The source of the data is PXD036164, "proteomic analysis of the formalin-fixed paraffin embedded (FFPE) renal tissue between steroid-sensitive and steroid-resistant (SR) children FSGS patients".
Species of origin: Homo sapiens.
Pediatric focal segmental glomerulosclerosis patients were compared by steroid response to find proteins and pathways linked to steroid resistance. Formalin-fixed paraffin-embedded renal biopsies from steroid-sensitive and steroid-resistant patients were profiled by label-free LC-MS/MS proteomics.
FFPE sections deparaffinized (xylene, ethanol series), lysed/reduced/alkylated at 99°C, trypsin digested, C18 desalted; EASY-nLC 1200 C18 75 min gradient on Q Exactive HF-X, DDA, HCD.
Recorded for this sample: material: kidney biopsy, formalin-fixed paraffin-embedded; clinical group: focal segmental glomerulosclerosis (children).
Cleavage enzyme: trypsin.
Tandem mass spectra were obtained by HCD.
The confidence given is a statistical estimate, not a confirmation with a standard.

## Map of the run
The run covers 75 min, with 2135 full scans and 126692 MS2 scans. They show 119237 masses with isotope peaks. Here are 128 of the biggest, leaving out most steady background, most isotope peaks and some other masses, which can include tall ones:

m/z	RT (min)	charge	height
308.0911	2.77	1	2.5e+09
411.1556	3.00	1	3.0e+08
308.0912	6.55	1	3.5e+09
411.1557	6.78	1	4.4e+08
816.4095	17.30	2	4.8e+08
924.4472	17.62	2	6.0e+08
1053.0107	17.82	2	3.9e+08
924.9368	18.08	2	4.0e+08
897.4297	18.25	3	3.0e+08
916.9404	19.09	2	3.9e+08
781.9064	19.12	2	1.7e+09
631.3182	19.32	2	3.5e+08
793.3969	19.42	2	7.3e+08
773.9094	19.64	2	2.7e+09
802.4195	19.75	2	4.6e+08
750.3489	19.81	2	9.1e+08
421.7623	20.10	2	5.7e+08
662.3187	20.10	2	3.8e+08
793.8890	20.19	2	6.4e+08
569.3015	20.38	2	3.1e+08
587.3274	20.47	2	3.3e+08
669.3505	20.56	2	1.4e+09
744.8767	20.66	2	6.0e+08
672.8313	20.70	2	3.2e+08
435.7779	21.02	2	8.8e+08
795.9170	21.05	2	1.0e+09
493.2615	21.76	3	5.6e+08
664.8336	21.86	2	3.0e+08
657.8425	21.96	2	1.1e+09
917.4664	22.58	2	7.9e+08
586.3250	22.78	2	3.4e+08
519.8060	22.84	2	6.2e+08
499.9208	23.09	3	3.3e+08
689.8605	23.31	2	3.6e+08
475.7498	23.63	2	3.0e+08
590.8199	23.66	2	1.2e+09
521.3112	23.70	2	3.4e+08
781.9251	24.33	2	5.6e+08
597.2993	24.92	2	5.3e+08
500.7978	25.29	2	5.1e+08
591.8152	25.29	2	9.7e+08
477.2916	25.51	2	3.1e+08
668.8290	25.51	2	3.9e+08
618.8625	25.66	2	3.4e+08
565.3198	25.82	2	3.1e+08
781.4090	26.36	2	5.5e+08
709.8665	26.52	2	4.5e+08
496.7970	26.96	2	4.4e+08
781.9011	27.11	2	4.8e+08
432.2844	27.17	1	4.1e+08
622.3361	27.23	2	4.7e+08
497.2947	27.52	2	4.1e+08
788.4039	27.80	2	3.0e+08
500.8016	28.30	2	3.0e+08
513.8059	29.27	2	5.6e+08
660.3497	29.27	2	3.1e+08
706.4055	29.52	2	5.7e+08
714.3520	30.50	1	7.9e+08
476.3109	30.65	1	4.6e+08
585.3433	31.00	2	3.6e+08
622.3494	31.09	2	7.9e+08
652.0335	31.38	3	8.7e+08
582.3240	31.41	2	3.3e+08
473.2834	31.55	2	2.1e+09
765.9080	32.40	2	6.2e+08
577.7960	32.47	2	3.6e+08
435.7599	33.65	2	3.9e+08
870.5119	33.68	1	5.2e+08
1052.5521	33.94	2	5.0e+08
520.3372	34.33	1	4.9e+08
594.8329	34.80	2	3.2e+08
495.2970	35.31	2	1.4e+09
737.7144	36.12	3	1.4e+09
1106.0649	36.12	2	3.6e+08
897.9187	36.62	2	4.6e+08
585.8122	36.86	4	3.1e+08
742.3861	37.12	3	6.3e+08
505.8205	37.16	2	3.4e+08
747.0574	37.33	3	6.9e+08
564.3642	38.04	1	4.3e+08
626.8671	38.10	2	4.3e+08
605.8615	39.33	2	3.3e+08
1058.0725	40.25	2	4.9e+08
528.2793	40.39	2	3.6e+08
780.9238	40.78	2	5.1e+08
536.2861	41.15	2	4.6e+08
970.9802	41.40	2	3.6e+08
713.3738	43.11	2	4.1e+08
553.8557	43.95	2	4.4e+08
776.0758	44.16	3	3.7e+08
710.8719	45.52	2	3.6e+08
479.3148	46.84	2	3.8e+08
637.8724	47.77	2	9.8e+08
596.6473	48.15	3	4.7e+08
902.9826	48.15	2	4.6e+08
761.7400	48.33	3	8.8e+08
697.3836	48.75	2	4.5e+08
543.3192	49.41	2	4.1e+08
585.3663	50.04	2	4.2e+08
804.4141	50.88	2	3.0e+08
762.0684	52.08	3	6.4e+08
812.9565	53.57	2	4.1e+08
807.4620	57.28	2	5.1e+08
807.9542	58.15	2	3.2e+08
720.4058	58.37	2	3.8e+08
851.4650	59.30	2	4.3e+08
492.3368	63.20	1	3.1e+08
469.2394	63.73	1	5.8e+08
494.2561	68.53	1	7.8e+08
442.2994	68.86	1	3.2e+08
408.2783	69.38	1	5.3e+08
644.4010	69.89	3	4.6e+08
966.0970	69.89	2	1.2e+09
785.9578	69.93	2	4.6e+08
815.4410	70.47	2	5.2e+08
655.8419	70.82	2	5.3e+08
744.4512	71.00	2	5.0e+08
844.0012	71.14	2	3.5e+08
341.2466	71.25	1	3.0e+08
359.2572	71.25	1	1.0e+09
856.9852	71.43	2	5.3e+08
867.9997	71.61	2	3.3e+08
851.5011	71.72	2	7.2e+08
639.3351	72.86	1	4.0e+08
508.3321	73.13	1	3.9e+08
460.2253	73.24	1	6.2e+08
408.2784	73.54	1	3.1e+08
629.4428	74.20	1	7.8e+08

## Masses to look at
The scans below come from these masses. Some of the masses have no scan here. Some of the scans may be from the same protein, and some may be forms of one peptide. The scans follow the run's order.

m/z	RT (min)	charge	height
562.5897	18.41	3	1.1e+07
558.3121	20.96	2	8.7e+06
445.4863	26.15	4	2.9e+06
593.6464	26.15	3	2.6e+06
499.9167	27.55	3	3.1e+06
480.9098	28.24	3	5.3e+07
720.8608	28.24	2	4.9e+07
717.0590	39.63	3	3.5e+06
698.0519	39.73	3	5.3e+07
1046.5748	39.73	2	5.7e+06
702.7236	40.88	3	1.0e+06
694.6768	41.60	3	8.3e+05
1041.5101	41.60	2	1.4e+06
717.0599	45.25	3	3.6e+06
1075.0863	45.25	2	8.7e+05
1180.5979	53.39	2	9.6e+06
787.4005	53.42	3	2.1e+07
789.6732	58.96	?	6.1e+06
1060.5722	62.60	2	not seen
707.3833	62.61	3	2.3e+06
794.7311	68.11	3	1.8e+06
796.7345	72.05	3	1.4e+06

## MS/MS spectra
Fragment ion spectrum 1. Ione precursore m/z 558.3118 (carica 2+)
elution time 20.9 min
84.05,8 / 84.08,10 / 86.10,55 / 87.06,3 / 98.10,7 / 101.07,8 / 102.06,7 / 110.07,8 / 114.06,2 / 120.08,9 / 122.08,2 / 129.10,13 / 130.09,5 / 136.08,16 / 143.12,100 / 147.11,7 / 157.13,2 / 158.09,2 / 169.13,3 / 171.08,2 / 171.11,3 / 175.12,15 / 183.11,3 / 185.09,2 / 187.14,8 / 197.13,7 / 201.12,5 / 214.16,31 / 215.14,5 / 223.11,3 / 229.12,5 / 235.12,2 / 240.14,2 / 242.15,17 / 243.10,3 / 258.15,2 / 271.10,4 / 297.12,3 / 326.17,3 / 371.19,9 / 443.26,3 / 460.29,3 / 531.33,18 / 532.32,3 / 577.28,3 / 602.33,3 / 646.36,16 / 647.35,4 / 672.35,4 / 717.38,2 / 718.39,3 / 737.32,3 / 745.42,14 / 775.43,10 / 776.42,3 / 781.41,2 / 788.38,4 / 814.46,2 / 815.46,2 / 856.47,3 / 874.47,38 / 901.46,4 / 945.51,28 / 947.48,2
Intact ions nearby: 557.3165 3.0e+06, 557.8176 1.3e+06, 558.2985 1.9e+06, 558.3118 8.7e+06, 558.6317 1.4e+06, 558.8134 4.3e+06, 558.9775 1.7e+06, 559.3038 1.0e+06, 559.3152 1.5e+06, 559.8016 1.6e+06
Labelled peaks:
| m/z | ion |
|---|---|
| 175.12 | y1 +R |
| 460.29 | y4 +SVV |
| 531.33 | y5 +A |
| 646.36 | y6 +D |
| 745.42 | y7 +V |
| 874.47 | y8 +E |
| 945.51 | y9 +A |
| 171.11 | b1 +(+57.02)-I |
| 242.15 | b2 +A |
| 371.19 | b3 +E |
| 158.09 | y1-NH3 |
| 443.26 | y4-NH3 |
| 143.12 | a1 |
| 214.16 | a2 |
| 201.12 | int(EV-CO) |
| 229.12 | int(EV) |
| 240.14 | int(ASV-H2O) |
| 258.15 | int(ASV) |
| 84.05 | imm E-H2O |
| 86.10 | imm L/I |
| 102.06 | imm E |
Matches: {"(+57.02)-IAEVDASVVR": "85%", "something unlisted": "15%"}

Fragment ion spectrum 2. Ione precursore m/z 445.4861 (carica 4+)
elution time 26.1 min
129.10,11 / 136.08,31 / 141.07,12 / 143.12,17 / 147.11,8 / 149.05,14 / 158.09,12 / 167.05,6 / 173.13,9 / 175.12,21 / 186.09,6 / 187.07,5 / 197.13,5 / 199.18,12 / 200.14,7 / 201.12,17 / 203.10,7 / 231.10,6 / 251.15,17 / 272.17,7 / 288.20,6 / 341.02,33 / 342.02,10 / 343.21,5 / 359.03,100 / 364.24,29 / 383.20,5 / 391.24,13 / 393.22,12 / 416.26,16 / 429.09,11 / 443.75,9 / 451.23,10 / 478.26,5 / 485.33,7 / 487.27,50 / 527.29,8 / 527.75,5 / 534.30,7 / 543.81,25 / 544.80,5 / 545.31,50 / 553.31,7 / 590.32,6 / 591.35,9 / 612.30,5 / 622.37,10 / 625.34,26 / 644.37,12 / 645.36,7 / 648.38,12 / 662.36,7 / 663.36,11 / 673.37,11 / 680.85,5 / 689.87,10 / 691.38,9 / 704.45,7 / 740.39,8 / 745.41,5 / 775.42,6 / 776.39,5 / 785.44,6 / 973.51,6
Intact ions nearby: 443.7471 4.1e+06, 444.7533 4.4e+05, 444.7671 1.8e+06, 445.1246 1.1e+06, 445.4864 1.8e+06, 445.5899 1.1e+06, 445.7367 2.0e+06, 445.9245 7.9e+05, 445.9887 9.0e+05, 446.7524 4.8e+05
Labelled peaks:
| m/z | ion |
|---|---|
| 175.12 | y1 +R |
| 272.17 | y2 +P |
| 343.21 | y3 +A |
| 648.38 | y5 +YK(+14.02) |
| 785.44 | y6 +H |
| 393.22 | y6^2 |
| 443.75 | y7^2 +T |
| 973.51 | y8 +S |
| 487.27 | y8^2 |
| 543.81 | y9^2 +L |
| 625.34 | y10^2 +Y |
| 689.87 | y11^2 +E |
| 740.39 | y12^2 +T |
| 187.07 | b2 +AD |
| 158.09 | y1-NH3 |
| 478.26 | y8-H2O^2 |
| 680.85 | y11-H2O^2 |
| 383.20 | b4-H2O |
| 136.08 | imm Y |
Matches: {"ADLTEYLSTHYK(+14.02)APR": "85%", "something unlisted": "15%"}

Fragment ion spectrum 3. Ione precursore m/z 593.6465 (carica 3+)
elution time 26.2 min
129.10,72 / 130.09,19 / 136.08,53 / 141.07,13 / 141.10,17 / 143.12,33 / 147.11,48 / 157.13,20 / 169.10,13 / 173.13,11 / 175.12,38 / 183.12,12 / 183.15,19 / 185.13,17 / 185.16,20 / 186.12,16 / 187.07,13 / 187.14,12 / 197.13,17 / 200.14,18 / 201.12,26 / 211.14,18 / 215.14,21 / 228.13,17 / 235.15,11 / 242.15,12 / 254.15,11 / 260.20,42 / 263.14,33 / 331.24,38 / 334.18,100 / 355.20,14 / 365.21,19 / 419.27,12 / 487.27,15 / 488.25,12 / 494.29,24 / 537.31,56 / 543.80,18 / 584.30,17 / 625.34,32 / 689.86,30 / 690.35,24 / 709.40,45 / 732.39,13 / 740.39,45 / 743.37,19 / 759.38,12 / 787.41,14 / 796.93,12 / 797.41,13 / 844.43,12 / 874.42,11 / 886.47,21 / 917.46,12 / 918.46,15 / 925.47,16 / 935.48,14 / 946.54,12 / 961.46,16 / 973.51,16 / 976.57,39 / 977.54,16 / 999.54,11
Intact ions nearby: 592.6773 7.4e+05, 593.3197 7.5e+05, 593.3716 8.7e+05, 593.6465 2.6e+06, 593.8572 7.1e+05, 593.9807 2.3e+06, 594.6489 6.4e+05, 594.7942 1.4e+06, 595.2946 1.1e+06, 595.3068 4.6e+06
Same neutral mass as scan 2, in a different charge state and at about the same time. Shared peaks include that scan's b2, y1, y8, y8^2, y9^2, y10^2, y11^2 and y12^2.
Labelled peaks:
| m/z | ion |
|---|---|
| 175.12 | y1 +R |
| 973.51 | y8 |
| 487.27 | y8^2 |
| 543.80 | y9^2 +L |
| 625.34 | y10^2 +Y |
| 689.86 | y11^2 +E |
| 740.39 | y12^2 +T |
| 796.93 | y13^2 +L |
| 187.07 | b2 +AD |
| 136.08 | imm Y |
Matches: {"ADLTEYLSTHYK(+14.02)APR": "80%", "something unlisted": "20%"}

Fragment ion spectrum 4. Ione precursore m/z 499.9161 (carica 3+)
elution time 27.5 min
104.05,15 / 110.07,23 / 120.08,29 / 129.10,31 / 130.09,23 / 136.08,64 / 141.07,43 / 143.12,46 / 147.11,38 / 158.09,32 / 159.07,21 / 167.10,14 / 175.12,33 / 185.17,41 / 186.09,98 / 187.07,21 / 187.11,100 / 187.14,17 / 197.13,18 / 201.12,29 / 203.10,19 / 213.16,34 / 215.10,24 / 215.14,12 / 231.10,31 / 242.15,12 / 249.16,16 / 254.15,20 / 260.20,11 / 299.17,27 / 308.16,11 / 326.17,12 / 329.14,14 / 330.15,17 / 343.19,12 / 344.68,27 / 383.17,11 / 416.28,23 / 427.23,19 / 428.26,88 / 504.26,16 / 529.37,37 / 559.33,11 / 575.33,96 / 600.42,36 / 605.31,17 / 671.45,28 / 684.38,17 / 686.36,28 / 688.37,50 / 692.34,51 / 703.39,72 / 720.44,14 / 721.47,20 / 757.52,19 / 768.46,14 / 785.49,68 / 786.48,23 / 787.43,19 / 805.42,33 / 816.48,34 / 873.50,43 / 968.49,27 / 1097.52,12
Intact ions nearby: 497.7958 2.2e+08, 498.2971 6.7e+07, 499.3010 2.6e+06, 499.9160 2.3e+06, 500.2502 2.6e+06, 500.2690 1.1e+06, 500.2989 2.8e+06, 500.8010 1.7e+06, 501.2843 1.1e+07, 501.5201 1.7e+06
Compared with scan 2, this peptide measures about 281.19 Da lighter. The peaks in common include that scan's b2. Shifted by that mass: scan 2's y6 to 504.26 (y3 here), y8 to 692.34 (y5 here).
Labelled peaks:
| m/z | ion |
|---|---|
| 147.11 | y1 +K |
| 504.26 | y3 +H(+57.02)Y |
| 605.31 | y4 +T |
| 692.34 | y5 +S |
| 805.42 | y6 +L |
| 968.49 | y7 +Y |
| 1097.52 | y8 +E |
| 187.07 | b2 +AD |
| 129.10 | y1-H2O |
| 130.09 | y1-NH3 |
| 159.07 | a2 |
| 110.07 | imm H |
| 136.08 | imm Y |
Matches: {"ADLTEYLSTH(+57.02)YK": "75%", "something unlisted": "25%"}

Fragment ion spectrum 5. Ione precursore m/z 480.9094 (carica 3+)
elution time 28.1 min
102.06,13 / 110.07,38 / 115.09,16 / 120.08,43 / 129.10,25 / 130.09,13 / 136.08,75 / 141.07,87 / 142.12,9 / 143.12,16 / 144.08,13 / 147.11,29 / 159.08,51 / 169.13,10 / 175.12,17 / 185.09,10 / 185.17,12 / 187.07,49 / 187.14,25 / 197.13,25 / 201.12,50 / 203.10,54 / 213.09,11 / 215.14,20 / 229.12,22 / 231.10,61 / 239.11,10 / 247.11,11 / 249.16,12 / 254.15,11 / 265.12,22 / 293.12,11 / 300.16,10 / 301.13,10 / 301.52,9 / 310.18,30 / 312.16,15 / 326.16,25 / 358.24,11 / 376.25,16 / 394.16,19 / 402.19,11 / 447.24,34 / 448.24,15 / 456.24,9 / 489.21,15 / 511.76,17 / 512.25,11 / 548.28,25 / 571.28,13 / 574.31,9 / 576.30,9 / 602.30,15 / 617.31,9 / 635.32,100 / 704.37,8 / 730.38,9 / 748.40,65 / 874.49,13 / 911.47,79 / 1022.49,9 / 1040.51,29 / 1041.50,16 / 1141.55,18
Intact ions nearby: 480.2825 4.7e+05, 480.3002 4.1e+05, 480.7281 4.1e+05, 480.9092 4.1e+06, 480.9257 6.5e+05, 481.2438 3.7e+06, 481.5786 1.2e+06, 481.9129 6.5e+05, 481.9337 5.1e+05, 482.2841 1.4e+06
Compared with scan 2, this peptide measures about 338.21 Da lighter. Recurring here: scan 2's b2. Moved by the same mass, divided by the ion's charge: that scan's y5 to 310.18 (y2 here), y6 to 447.24 (y3 here), y8 to 635.32 (y5 here), y10^2 to 456.24 (y7^2 here), y12^2 to 571.28 (y9^2 here).
Labelled peaks:
| m/z | ion |
|---|---|
| 147.11 | y1 +K |
| 310.18 | y2 +Y |
| 447.24 | y3 +H |
| 548.28 | y4 +T |
| 635.32 | y5 +S |
| 748.40 | y6 +L |
| 911.47 | y7 +Y |
| 456.24 | y7^2 |
| 1040.51 | y8 +E |
| 1141.55 | y9 +T |
| 571.28 | y9^2 |
| 187.07 | b2 +AD |
| 300.16 | b3 +L |
| 129.10 | y1-H2O |
| 130.09 | y1-NH3 |
| 617.31 | y5-H2O |
| 730.38 | y6-H2O |
| 1022.49 | y8-H2O |
| 511.76 | y8-H2O^2 |
| 512.25 | y8-NH3^2 |
| 159.08 | a2 |
| 201.12 | int(LS) |
| 203.10 | int(TE-CO) |
| 213.09 | int(TE-H2O) |
| 229.12 | int(DL) |
| 231.10 | int(TE) |
| 239.11 | int(TH) |
| 265.12 | int(EY-CO) |
| 293.12 | int(EY) |
| 301.13 | int(HY) |
| 394.16 | int(TEY) |
| 489.21 | int(STHY) |
| 102.06 | imm E |
| 110.07 | imm H |
| 136.08 | imm Y |
Matches: {"ADLTEYLSTHYK": "99%"}

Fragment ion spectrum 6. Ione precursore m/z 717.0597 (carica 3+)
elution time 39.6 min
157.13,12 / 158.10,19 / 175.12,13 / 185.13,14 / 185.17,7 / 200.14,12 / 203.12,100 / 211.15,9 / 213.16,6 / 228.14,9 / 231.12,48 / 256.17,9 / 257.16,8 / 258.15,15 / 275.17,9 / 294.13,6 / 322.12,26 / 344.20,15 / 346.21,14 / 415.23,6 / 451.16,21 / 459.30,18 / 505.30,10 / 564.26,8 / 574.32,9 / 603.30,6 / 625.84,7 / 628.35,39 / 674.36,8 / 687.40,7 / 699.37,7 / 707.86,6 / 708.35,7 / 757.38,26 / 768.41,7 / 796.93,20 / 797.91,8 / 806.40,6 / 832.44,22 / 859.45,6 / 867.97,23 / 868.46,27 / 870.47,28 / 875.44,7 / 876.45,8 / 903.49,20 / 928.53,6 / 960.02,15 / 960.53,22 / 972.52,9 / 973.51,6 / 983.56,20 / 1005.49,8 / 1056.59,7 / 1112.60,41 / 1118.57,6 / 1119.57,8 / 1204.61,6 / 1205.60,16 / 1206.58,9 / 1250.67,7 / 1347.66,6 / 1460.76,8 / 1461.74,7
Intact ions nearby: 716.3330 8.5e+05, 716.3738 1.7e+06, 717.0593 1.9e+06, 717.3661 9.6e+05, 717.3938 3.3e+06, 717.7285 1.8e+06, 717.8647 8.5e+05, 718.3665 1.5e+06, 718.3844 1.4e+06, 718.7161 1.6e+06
Labelled peaks:
| m/z | ion |
|---|---|
| 275.17 | y2 +QK |
| 346.21 | y3 +A |
| 459.30 | y4 +L |
| 574.32 | y5 +D |
| 687.40 | y6 +L |
| 928.53 | y8 +QL |
| 1056.59 | y9 +Q |
| 1250.67 | y10 +H(+57.02) |
| 625.84 | y10^2 |
| 768.41 | y13^2 +GVE |
| 796.93 | y14^2 +G |
| 832.44 | y15^2 +A |
| 867.97 | y16^2 +A |
| 903.49 | y17^2 +A |
| 960.02 | y18^2 +L |
| 231.12 | b2 +MV |
| 344.20 | b3 +L |
| 415.23 | b4 +A |
| 257.16 | y2-H2O |
| 258.15 | y2-NH3 |
| 1460.76 | y12-H2O |
| 1461.74 | y12-NH3 |
| 859.45 | y16-NH3^2 |
| 203.12 | a2 |
| 157.13 | int(LA-CO) |
| 185.13 | int(LA) |
| 185.17 | int(VL-CO) |
| 213.16 | int(VL) |
| 256.17 | int(LAA) |
| 960.53 | y18^2 isotope |
Matches: {"MVLAAAGGVEH(+57.02)QQLLDLAQK": "90%"}

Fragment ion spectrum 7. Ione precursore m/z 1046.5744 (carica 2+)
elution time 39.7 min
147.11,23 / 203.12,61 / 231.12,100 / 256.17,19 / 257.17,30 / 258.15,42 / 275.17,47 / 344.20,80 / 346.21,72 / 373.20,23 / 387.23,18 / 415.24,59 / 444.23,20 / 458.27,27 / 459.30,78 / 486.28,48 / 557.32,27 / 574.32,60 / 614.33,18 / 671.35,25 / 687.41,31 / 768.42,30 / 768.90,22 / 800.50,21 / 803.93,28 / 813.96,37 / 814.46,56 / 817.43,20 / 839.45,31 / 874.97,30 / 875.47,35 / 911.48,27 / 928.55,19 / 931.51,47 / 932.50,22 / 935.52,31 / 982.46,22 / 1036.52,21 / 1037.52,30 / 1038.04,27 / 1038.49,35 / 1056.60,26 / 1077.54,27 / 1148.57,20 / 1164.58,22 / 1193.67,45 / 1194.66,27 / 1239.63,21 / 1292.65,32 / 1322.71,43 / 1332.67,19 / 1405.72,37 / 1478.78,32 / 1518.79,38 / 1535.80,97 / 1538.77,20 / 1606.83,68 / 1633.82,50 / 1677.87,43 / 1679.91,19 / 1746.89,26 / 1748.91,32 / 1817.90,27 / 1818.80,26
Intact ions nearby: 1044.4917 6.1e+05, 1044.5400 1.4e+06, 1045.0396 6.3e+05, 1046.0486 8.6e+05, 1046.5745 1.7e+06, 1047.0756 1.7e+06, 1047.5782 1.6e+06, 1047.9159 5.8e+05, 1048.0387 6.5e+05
Compared with scan 6, this peptide measures about 57.02 Da lighter. Shared peaks include scan 6's b4, y2, y3, y4, y5, y6, y8 and y9. Moved by the same mass, divided by the ion's charge: scan 6's y10 to 1193.67, y14^2 to 768.42, y15^2 to 803.93, y16^2 to 839.45, y17^2 to 874.97.
Labelled peaks:
| m/z | ion |
|---|---|
| 147.11 | y1 +K |
| 275.17 | y2 +Q |
| 346.21 | y3 +A |
| 459.30 | y4 +L |
| 574.32 | y5 +D |
| 687.41 | y6 +L |
| 800.50 | y7 +L |
| 928.55 | y8 +Q |
| 1056.60 | y9 +Q |
| 1193.67 | y10 +H |
| 1322.71 | y11 +E |
| 1478.78 | y13 +GV |
| 1535.80 | y14 +G |
| 768.42 | y14^2 |
| 1606.83 | y15 +A |
| 803.93 | y15^2 |
| 1677.87 | y16 +A |
| 839.45 | y16^2 |
| 1748.91 | y17 +A |
| 874.97 | y17^2 |
| 931.51 | y18^2 +L |
| 231.12 | b2 +MV |
| 344.20 | b3 +L |
| 415.24 | b4 +A |
| 486.28 | b5 +A |
| 557.32 | b6 +A |
| 614.33 | b7 +G |
| 671.35 | b8 +G |
| 1036.52 | b11 +VEH |
| 1164.58 | b12 +Q |
| 1292.65 | b13 +Q |
| 1405.72 | b14 +L |
| 1518.79 | b15 +L |
| 1633.82 | b16 +D |
| 817.43 | b16^2 |
| 1746.89 | b17 +L |
| 258.15 | y2-NH3 |
| 203.12 | a2 |
| 1038.04 | precursor-NH3^2 |
| 256.17 | int(LAA) |
| 875.47 | y17^2 isotope |
Matches: {"MVLAAAGGVEHQQLLDLAQK": "99%"}

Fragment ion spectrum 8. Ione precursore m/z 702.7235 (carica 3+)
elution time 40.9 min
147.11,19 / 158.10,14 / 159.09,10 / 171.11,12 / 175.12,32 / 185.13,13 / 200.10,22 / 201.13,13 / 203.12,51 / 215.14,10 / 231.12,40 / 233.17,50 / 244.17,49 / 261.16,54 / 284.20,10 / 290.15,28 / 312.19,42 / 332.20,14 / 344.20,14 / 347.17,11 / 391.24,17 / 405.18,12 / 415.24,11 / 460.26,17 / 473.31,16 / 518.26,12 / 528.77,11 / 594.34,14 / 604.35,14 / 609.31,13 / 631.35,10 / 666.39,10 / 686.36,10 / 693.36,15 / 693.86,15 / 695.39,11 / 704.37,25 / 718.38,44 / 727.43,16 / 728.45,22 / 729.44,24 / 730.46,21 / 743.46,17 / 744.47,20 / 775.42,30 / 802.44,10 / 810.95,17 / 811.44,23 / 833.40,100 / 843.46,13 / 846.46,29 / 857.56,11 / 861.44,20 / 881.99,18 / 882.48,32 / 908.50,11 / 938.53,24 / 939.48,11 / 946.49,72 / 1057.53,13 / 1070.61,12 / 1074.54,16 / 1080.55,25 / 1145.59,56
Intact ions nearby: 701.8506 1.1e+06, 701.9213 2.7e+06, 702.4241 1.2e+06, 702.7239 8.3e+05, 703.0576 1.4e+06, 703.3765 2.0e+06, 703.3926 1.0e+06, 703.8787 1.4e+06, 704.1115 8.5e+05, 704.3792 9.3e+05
Labelled peaks: none made
Matches: unknown

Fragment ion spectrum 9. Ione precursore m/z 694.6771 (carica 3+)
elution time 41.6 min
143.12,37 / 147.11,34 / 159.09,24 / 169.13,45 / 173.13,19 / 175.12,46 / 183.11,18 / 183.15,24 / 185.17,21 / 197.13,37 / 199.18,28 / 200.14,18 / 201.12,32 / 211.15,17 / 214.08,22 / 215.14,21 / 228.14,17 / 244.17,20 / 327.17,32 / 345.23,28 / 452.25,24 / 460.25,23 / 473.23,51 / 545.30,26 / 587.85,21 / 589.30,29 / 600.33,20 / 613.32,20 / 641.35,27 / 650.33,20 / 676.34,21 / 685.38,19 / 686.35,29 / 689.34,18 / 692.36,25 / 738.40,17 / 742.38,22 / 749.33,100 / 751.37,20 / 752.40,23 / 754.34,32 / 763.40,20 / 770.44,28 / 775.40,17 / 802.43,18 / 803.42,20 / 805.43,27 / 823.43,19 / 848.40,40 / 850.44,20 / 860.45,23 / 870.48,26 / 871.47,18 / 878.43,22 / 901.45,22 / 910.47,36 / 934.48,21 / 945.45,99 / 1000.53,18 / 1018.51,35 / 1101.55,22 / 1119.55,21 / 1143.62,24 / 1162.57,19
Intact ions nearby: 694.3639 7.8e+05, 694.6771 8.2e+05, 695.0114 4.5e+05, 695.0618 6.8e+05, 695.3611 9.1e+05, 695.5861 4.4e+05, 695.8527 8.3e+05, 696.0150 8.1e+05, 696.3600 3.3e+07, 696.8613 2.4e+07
Labelled peaks:
| m/z | ion |
|---|---|
| 175.12 | y1 +R |
| 345.23 | y3 +IG |
| 460.25 | y4 +D |
| 589.30 | y5 +E |
| 749.33 | y6 +C(+57.02) |
| 848.40 | y7 +V |
| 945.45 | y8 +P |
| 473.23 | y8^2 |
| 214.08 | b2 +(+27.99)-NA |
| 327.17 | b3 +L |
| 650.33 | b6 +VSH |
| 763.40 | b7 +L |
| 878.43 | b8 +D |
| 1018.51 | b10-H2O |
| 1119.55 | b11-H2O |
| 850.44 | a8 |
Matches: {"(+27.99)-NALVSHLDGTTPVC(+57.02)EDIGR": "85%", "something unlisted": "15%"}

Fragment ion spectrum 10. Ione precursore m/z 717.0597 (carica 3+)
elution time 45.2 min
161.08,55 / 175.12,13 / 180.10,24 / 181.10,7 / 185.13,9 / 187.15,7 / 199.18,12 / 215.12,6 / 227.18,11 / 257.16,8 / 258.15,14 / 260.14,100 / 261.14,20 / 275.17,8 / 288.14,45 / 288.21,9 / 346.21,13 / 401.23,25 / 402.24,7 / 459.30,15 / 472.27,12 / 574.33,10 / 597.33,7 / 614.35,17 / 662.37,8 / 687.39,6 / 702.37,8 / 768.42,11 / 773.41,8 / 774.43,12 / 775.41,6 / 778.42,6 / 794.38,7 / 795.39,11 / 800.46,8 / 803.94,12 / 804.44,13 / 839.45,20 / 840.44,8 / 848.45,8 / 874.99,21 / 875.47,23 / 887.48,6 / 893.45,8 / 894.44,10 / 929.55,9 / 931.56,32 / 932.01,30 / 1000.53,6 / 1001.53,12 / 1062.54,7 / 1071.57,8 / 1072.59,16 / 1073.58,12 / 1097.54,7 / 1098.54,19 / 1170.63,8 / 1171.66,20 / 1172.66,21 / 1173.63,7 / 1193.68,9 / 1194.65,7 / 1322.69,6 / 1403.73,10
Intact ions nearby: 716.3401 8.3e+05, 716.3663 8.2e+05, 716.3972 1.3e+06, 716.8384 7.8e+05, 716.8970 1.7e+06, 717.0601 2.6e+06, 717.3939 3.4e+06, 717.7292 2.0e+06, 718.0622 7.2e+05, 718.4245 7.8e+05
The same precursor as scan 6, but 6 min later. A modification may sit on another residue here, which would move the fragments between the two sites. The peaks in common include scan 6's y2, y3, y4, y5 and y6.
Labelled peaks:
| m/z | ion |
|---|---|
| 275.17 | y2 +QK |
| 346.21 | y3 +A |
| 459.30 | y4 +L |
| 574.33 | y5 +D |
| 687.39 | y6 +L |
| 1193.68 | y10 |
| 597.33 | y10^2 |
| 1322.69 | y11 +E |
| 768.42 | y14^2 +GGV |
| 803.94 | y15^2 +A |
| 839.45 | y16^2 +A |
| 874.99 | y17^2 +A |
| 288.14 | b2 +(+57.02)-MV |
| 401.23 | b3 +L |
| 472.27 | b4 +A |
| 614.35 | b6 +AA |
| 257.16 | y2-H2O |
| 258.15 | y2-NH3 |
| 702.37 | y12-H2O^2 |
| 893.45 | b17-H2O^2 |
| 161.08 | a1 |
| 260.14 | a2 |
| 185.13 | int(LA) |
| 199.18 | int(LL-CO) |
| 227.18 | int(LL) |
| 804.44 | y15^2 isotope |
Matches: {"(+57.02)-MVLAAAGGVEHQQLLDLAQK": "70%", "something unlisted": "30%"}

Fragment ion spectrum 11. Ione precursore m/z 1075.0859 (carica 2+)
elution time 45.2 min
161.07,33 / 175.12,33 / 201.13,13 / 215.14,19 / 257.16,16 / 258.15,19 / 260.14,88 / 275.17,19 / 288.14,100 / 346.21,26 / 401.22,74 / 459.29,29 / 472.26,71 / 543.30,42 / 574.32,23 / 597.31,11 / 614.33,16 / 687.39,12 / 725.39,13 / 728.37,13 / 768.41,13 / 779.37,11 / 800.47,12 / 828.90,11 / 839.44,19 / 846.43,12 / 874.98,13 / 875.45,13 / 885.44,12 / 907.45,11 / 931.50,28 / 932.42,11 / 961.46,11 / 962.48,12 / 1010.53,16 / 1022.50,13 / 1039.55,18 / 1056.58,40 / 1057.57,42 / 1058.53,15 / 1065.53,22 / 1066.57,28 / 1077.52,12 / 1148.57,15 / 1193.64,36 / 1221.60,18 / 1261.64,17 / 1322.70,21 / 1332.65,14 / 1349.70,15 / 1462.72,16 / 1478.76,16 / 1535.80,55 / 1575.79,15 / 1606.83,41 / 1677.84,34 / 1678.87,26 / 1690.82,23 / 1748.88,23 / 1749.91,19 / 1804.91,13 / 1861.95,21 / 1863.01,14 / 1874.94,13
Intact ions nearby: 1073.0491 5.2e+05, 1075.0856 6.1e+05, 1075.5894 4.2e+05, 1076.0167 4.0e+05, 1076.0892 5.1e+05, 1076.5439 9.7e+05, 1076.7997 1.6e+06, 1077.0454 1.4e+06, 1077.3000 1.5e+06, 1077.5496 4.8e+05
Same neutral mass as scan 6, at another charge, but 6 min later. A modification may sit on another residue here, which would move the fragments between the two sites. Shared peaks include that scan's y2, y3, y4, y5 and y6.
Labelled peaks:
| m/z | ion |
|---|---|
| 275.17 | y2 +QK |
| 346.21 | y3 +A |
| 459.29 | y4 +L |
| 574.32 | y5 +D |
| 687.39 | y6 +L |
| 800.47 | y7 +L |
| 1322.70 | y11 |
| 1535.80 | y14 +GGV |
| 768.41 | y14^2 |
| 1606.83 | y15 +A |
| 839.44 | y16^2 +A |
| 874.98 | y17^2 +A |
| 931.50 | y18^2 +L |
| 288.14 | b2 +(+57.02)-MV |
| 401.22 | b3 +L |
| 472.26 | b4 +A |
| 543.30 | b5 +A |
| 614.33 | b6 +A |
| 728.37 | b8 +GG |
| 1221.60 | b12 |
| 1462.72 | b14 +QL |
| 1874.94 | b18 |
| 258.15 | y2-NH3 |
| 1332.65 | b13-NH3 |
| 161.07 | a1 |
| 260.14 | a2 |
| 1066.57 | precursor-NH3^2 |
Matches: {"(+57.02)-MVLAAAGGVEHQQLLDLAQK": "75%", "something unlisted": "25%"}

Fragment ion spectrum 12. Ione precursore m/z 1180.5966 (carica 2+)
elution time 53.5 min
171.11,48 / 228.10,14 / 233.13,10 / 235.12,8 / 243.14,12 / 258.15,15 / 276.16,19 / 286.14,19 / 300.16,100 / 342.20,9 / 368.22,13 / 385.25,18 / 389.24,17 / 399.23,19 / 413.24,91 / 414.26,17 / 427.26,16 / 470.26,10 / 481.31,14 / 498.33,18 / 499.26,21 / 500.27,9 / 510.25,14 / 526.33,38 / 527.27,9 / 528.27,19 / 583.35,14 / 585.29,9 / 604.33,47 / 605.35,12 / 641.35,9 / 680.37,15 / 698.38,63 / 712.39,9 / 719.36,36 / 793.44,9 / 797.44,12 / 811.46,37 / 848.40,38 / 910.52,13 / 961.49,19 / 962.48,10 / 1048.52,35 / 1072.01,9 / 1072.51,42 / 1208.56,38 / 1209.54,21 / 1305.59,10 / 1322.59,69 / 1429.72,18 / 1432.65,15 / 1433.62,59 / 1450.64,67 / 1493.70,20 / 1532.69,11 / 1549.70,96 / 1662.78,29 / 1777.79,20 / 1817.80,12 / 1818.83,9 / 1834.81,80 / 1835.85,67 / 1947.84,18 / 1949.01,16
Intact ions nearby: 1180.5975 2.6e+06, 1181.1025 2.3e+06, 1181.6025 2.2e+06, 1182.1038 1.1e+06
Labelled peaks:
| m/z | ion |
|---|---|
| 276.16 | y2 +EK |
| 389.24 | y3 +I |
| 604.33 | y5 +SQ |
| 719.36 | y6 +D |
| 848.40 | y7 +E |
| 961.49 | y8 +L |
| 1048.52 | y9 +S |
| 1208.56 | y10 +C(+57.02) |
| 1322.59 | y11 +N |
| 1450.64 | y12 +Q |
| 1549.70 | y13 +V |
| 1662.78 | y14 +I |
| 171.11 | b2 +AV |
| 300.16 | b3 +E |
| 413.24 | b4 +L |
| 526.33 | b5 +L |
| 583.35 | b6 +G |
| 698.38 | b7 +D |
| 811.46 | b8 +I |
| 910.52 | b9 +V |
| 258.15 | y2-H2O |
| 500.27 | y4-NH3 |
| 1432.65 | y12-H2O |
| 1433.62 | y12-NH3 |
| 1532.69 | y13-NH3 |
| 1817.80 | y16-NH3 |
| 680.37 | b7-H2O |
| 793.44 | b8-H2O |
| 385.25 | a4 |
| 243.14 | int(EL) |
| 286.14 | int(LGD) |
| 342.20 | int(VEL) |
| 399.23 | int(LLGD) |
Matches: {"AVELLGDIVQNC(+57.02)SLEDSQIEK": "99%"}

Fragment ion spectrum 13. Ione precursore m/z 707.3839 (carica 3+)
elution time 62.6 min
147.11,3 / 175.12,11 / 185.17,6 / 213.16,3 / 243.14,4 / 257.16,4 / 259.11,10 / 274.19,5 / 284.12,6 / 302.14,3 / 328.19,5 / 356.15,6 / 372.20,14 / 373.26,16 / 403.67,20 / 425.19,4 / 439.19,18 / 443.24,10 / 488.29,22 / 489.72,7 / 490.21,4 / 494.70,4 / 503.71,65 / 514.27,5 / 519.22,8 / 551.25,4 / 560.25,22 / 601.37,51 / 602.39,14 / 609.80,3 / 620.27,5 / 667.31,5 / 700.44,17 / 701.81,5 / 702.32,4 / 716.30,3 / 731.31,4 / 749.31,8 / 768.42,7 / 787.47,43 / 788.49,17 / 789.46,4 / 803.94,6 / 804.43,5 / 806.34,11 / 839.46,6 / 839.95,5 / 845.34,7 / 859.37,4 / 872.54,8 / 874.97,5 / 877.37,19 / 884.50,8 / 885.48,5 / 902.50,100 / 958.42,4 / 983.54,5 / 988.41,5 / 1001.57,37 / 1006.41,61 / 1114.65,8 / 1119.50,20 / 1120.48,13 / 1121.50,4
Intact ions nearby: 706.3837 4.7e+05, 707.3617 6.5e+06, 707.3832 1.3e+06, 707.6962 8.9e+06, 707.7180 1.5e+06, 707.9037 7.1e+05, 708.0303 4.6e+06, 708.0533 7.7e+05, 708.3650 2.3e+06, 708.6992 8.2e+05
Labelled peaks:
| m/z | ion |
|---|---|
| 147.11 | y1 +K |
| 768.42 | y14^2 |
| 803.94 | y15^2 +A |
| 839.46 | y16^2 +A |
| 874.97 | y17^2 +A |
| 259.11 | b2 +(+27.99)-MV |
| 372.20 | b3 +L |
| 443.24 | b4 +A |
| 514.27 | b5 +A |
| 257.16 | y2-H2O |
Matches: {"(+27.99)-MVLAAAGGVEHQQLLDLAQK": "40%", "something unlisted": "60%"}

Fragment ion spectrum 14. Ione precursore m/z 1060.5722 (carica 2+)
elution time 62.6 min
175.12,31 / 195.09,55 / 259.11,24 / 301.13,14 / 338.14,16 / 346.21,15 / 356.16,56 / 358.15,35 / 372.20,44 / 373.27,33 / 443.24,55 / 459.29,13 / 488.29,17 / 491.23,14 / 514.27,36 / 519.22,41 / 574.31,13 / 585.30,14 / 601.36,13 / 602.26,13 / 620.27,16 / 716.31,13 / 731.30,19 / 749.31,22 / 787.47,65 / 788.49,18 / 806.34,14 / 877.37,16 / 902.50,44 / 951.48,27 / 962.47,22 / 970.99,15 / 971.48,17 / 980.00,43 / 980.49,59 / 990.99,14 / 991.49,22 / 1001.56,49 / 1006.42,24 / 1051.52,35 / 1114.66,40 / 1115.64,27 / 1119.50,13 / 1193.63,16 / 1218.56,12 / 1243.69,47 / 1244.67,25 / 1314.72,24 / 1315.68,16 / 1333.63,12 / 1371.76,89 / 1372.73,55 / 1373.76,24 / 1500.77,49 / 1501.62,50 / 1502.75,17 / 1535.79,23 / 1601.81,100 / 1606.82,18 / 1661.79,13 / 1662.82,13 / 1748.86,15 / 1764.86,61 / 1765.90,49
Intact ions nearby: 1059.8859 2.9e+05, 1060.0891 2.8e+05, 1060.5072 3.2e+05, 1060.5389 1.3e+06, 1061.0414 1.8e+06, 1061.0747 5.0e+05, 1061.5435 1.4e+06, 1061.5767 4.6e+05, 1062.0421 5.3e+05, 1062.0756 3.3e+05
Labelled peaks:
| m/z | ion |
|---|---|
| 346.21 | y3 +AQK |
| 459.29 | y4 +L |
| 574.31 | y5 +D |
| 1535.79 | y14 |
| 1606.82 | y15 +A |
| 259.11 | b2 +(+27.99)-MV |
| 372.20 | b3 +L |
| 443.24 | b4 +A |
| 514.27 | b5 +A |
| 585.30 | b6 +A |
Matches: {"(+27.99)-MVLAAAGGVEHQQLLDLAQK": "40%", "something unlisted": "60%"}

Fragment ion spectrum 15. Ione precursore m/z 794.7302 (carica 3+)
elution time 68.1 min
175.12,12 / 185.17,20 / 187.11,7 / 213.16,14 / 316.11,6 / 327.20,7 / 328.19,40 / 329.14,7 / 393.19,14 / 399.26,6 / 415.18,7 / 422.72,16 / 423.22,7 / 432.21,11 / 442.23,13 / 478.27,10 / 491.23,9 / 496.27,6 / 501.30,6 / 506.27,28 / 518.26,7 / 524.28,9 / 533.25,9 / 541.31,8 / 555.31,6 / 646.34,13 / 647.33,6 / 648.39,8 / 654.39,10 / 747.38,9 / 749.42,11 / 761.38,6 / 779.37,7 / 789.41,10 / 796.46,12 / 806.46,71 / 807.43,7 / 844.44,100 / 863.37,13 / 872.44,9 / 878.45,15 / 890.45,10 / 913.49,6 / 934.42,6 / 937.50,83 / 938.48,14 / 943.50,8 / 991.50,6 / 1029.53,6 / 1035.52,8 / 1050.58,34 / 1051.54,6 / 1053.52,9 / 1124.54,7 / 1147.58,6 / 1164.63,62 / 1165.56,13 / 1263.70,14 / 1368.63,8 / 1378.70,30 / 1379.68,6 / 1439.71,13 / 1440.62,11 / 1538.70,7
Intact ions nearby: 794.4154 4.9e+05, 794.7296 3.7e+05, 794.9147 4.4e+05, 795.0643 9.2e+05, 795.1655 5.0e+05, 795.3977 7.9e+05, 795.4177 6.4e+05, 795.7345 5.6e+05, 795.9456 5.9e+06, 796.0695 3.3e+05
Labelled peaks:
| m/z | ion |
|---|---|
| 175.12 | y1 +R |
| 432.21 | y3 +PC(+57.02) |
| 533.25 | y4 +T |
| 646.34 | y5 +L |
| 747.38 | y6 +T |
| 844.44 | y7 +P |
| 422.72 | y7^2 |
| 943.50 | y8 +V |
| 393.19 | b4 |
| 506.27 | b5 +I |
| 789.41 | b7 +PW |
| 890.45 | b8 +T |
| 1053.52 | b9 +Y |
| 1124.54 | b10 +A |
| 1368.63 | b12 +ED |
| 1538.70 | b14 +AV |
| 415.18 | y3-NH3 |
| 872.44 | b8-H2O |
| 1035.52 | b9-H2O |
| 518.26 | b9-H2O^2 |
| 316.11 | int(AED) |
Matches: {"(+27.99)-HLGGIPWTYAEDAVPTLTPC(+57.02)R": "80%", "something unlisted": "20%"}

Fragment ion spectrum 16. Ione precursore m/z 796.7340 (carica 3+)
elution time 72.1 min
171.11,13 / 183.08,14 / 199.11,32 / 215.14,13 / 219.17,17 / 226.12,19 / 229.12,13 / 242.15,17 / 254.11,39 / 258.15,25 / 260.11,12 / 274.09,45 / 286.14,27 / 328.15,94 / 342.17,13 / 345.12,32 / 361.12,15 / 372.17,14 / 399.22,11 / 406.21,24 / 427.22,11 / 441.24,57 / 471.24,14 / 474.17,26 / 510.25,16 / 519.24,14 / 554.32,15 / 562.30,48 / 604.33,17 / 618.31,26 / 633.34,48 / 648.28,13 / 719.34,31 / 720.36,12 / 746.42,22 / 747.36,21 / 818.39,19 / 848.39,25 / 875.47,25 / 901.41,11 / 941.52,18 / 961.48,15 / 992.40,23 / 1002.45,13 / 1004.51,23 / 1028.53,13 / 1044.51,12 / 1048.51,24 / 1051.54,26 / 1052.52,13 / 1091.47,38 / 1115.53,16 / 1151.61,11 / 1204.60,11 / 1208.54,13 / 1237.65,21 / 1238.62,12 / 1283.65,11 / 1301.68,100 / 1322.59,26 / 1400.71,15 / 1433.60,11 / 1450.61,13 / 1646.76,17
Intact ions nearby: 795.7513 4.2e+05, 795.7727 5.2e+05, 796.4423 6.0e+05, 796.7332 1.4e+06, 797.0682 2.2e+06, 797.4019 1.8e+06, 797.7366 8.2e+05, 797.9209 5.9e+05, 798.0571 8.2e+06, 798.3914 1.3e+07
Compared with scan 12, this peptide measures about 28.00 Da heavier. The peaks in common include that scan's y5, y6, y7, y8, y9, y10 and y11. Shifted by that mass: that scan's b2 to 199.11, b3 to 328.15, b4 to 441.24, b5 to 554.32.
Labelled peaks:
| m/z | ion |
|---|---|
| 604.33 | y5 |
| 719.34 | y6 +D |
| 848.39 | y7 +E |
| 961.48 | y8 +L |
| 1048.51 | y9 +S |
| 1208.54 | y10 +C(+57.02) |
| 1322.59 | y11 +N |
| 199.11 | b2 +(+27.99)-AV |
| 328.15 | b3 +E |
| 441.24 | b4 +L |
| 554.32 | b5 +L |
| 258.15 | y2-H2O |
| 1433.60 | y12-NH3 |
| 171.11 | a2 |
| 342.17 | int(VQN) |
| 399.22 | int(LLGD) |
Matches: {"(+27.99)-AVELLGDIVQNC(+57.02)SLEDSQIEK": "90%"}

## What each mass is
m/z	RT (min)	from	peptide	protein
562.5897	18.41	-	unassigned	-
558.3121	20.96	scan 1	(+57.02)-IAEVDASVVR	UQCRC1
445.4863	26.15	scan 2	ADLTEYLSTHYK(+14.02)APR	UQCRC1
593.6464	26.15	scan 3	ADLTEYLSTHYK(+14.02)APR (uncertain)	UQCRC1, if the peptide is right
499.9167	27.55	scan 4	ADLTEYLSTH(+57.02)YK (uncertain)	UQCRC1, if the peptide is right
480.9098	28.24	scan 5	ADLTEYLSTHYK	UQCRC1
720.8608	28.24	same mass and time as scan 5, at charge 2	ADLTEYLSTHYK	UQCRC1
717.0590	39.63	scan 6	MVLAAAGGVEH(+57.02)QQLLDLAQK	UQCRC1
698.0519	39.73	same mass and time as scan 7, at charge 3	MVLAAAGGVEHQQLLDLAQK	UQCRC1
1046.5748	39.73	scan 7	MVLAAAGGVEHQQLLDLAQK	UQCRC1
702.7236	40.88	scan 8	unassigned	-
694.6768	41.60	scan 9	(+27.99)-NALVSHLDGTTPVC(+57.02)EDIGR	UQCRC1
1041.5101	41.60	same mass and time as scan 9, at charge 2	(+27.99)-NALVSHLDGTTPVC(+57.02)EDIGR	UQCRC1
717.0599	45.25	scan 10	(+57.02)-MVLAAAGGVEHQQLLDLAQK (uncertain)	UQCRC1, if the peptide is right
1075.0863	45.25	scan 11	(+57.02)-MVLAAAGGVEHQQLLDLAQK (uncertain)	UQCRC1, if the peptide is right
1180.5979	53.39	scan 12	AVELLGDIVQNC(+57.02)SLEDSQIEK	UQCRC1
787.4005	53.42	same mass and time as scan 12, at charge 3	AVELLGDIVQNC(+57.02)SLEDSQIEK	UQCRC1
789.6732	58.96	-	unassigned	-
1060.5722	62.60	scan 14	(+27.99)-MVLAAAGGVEHQQLLDLAQK (only a guess)	UQCRC1, if the peptide is right
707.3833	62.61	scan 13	(+27.99)-MVLAAAGGVEHQQLLDLAQK (only a guess)	UQCRC1, if the peptide is right
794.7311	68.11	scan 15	(+27.99)-HLGGIPWTYAEDAVPTLTPC(+57.02)R (uncertain)	UQCRC1, if the peptide is right
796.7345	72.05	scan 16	(+27.99)-AVELLGDIVQNC(+57.02)SLEDSQIEK	UQCRC1

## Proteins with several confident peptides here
- Scans 1, 2, 5, 6, 7, 9, 12 and 16: 6 peptides of Cytochrome b-c1 complex subunit 1, mitochondrial (UQCRC1, P31930). These scans cover residues 143-163, 214-248, 397-415 and 433-442 of its 480 residues. Scans 3, 4, 10, 11, 13, 14 and 15 may belong here too.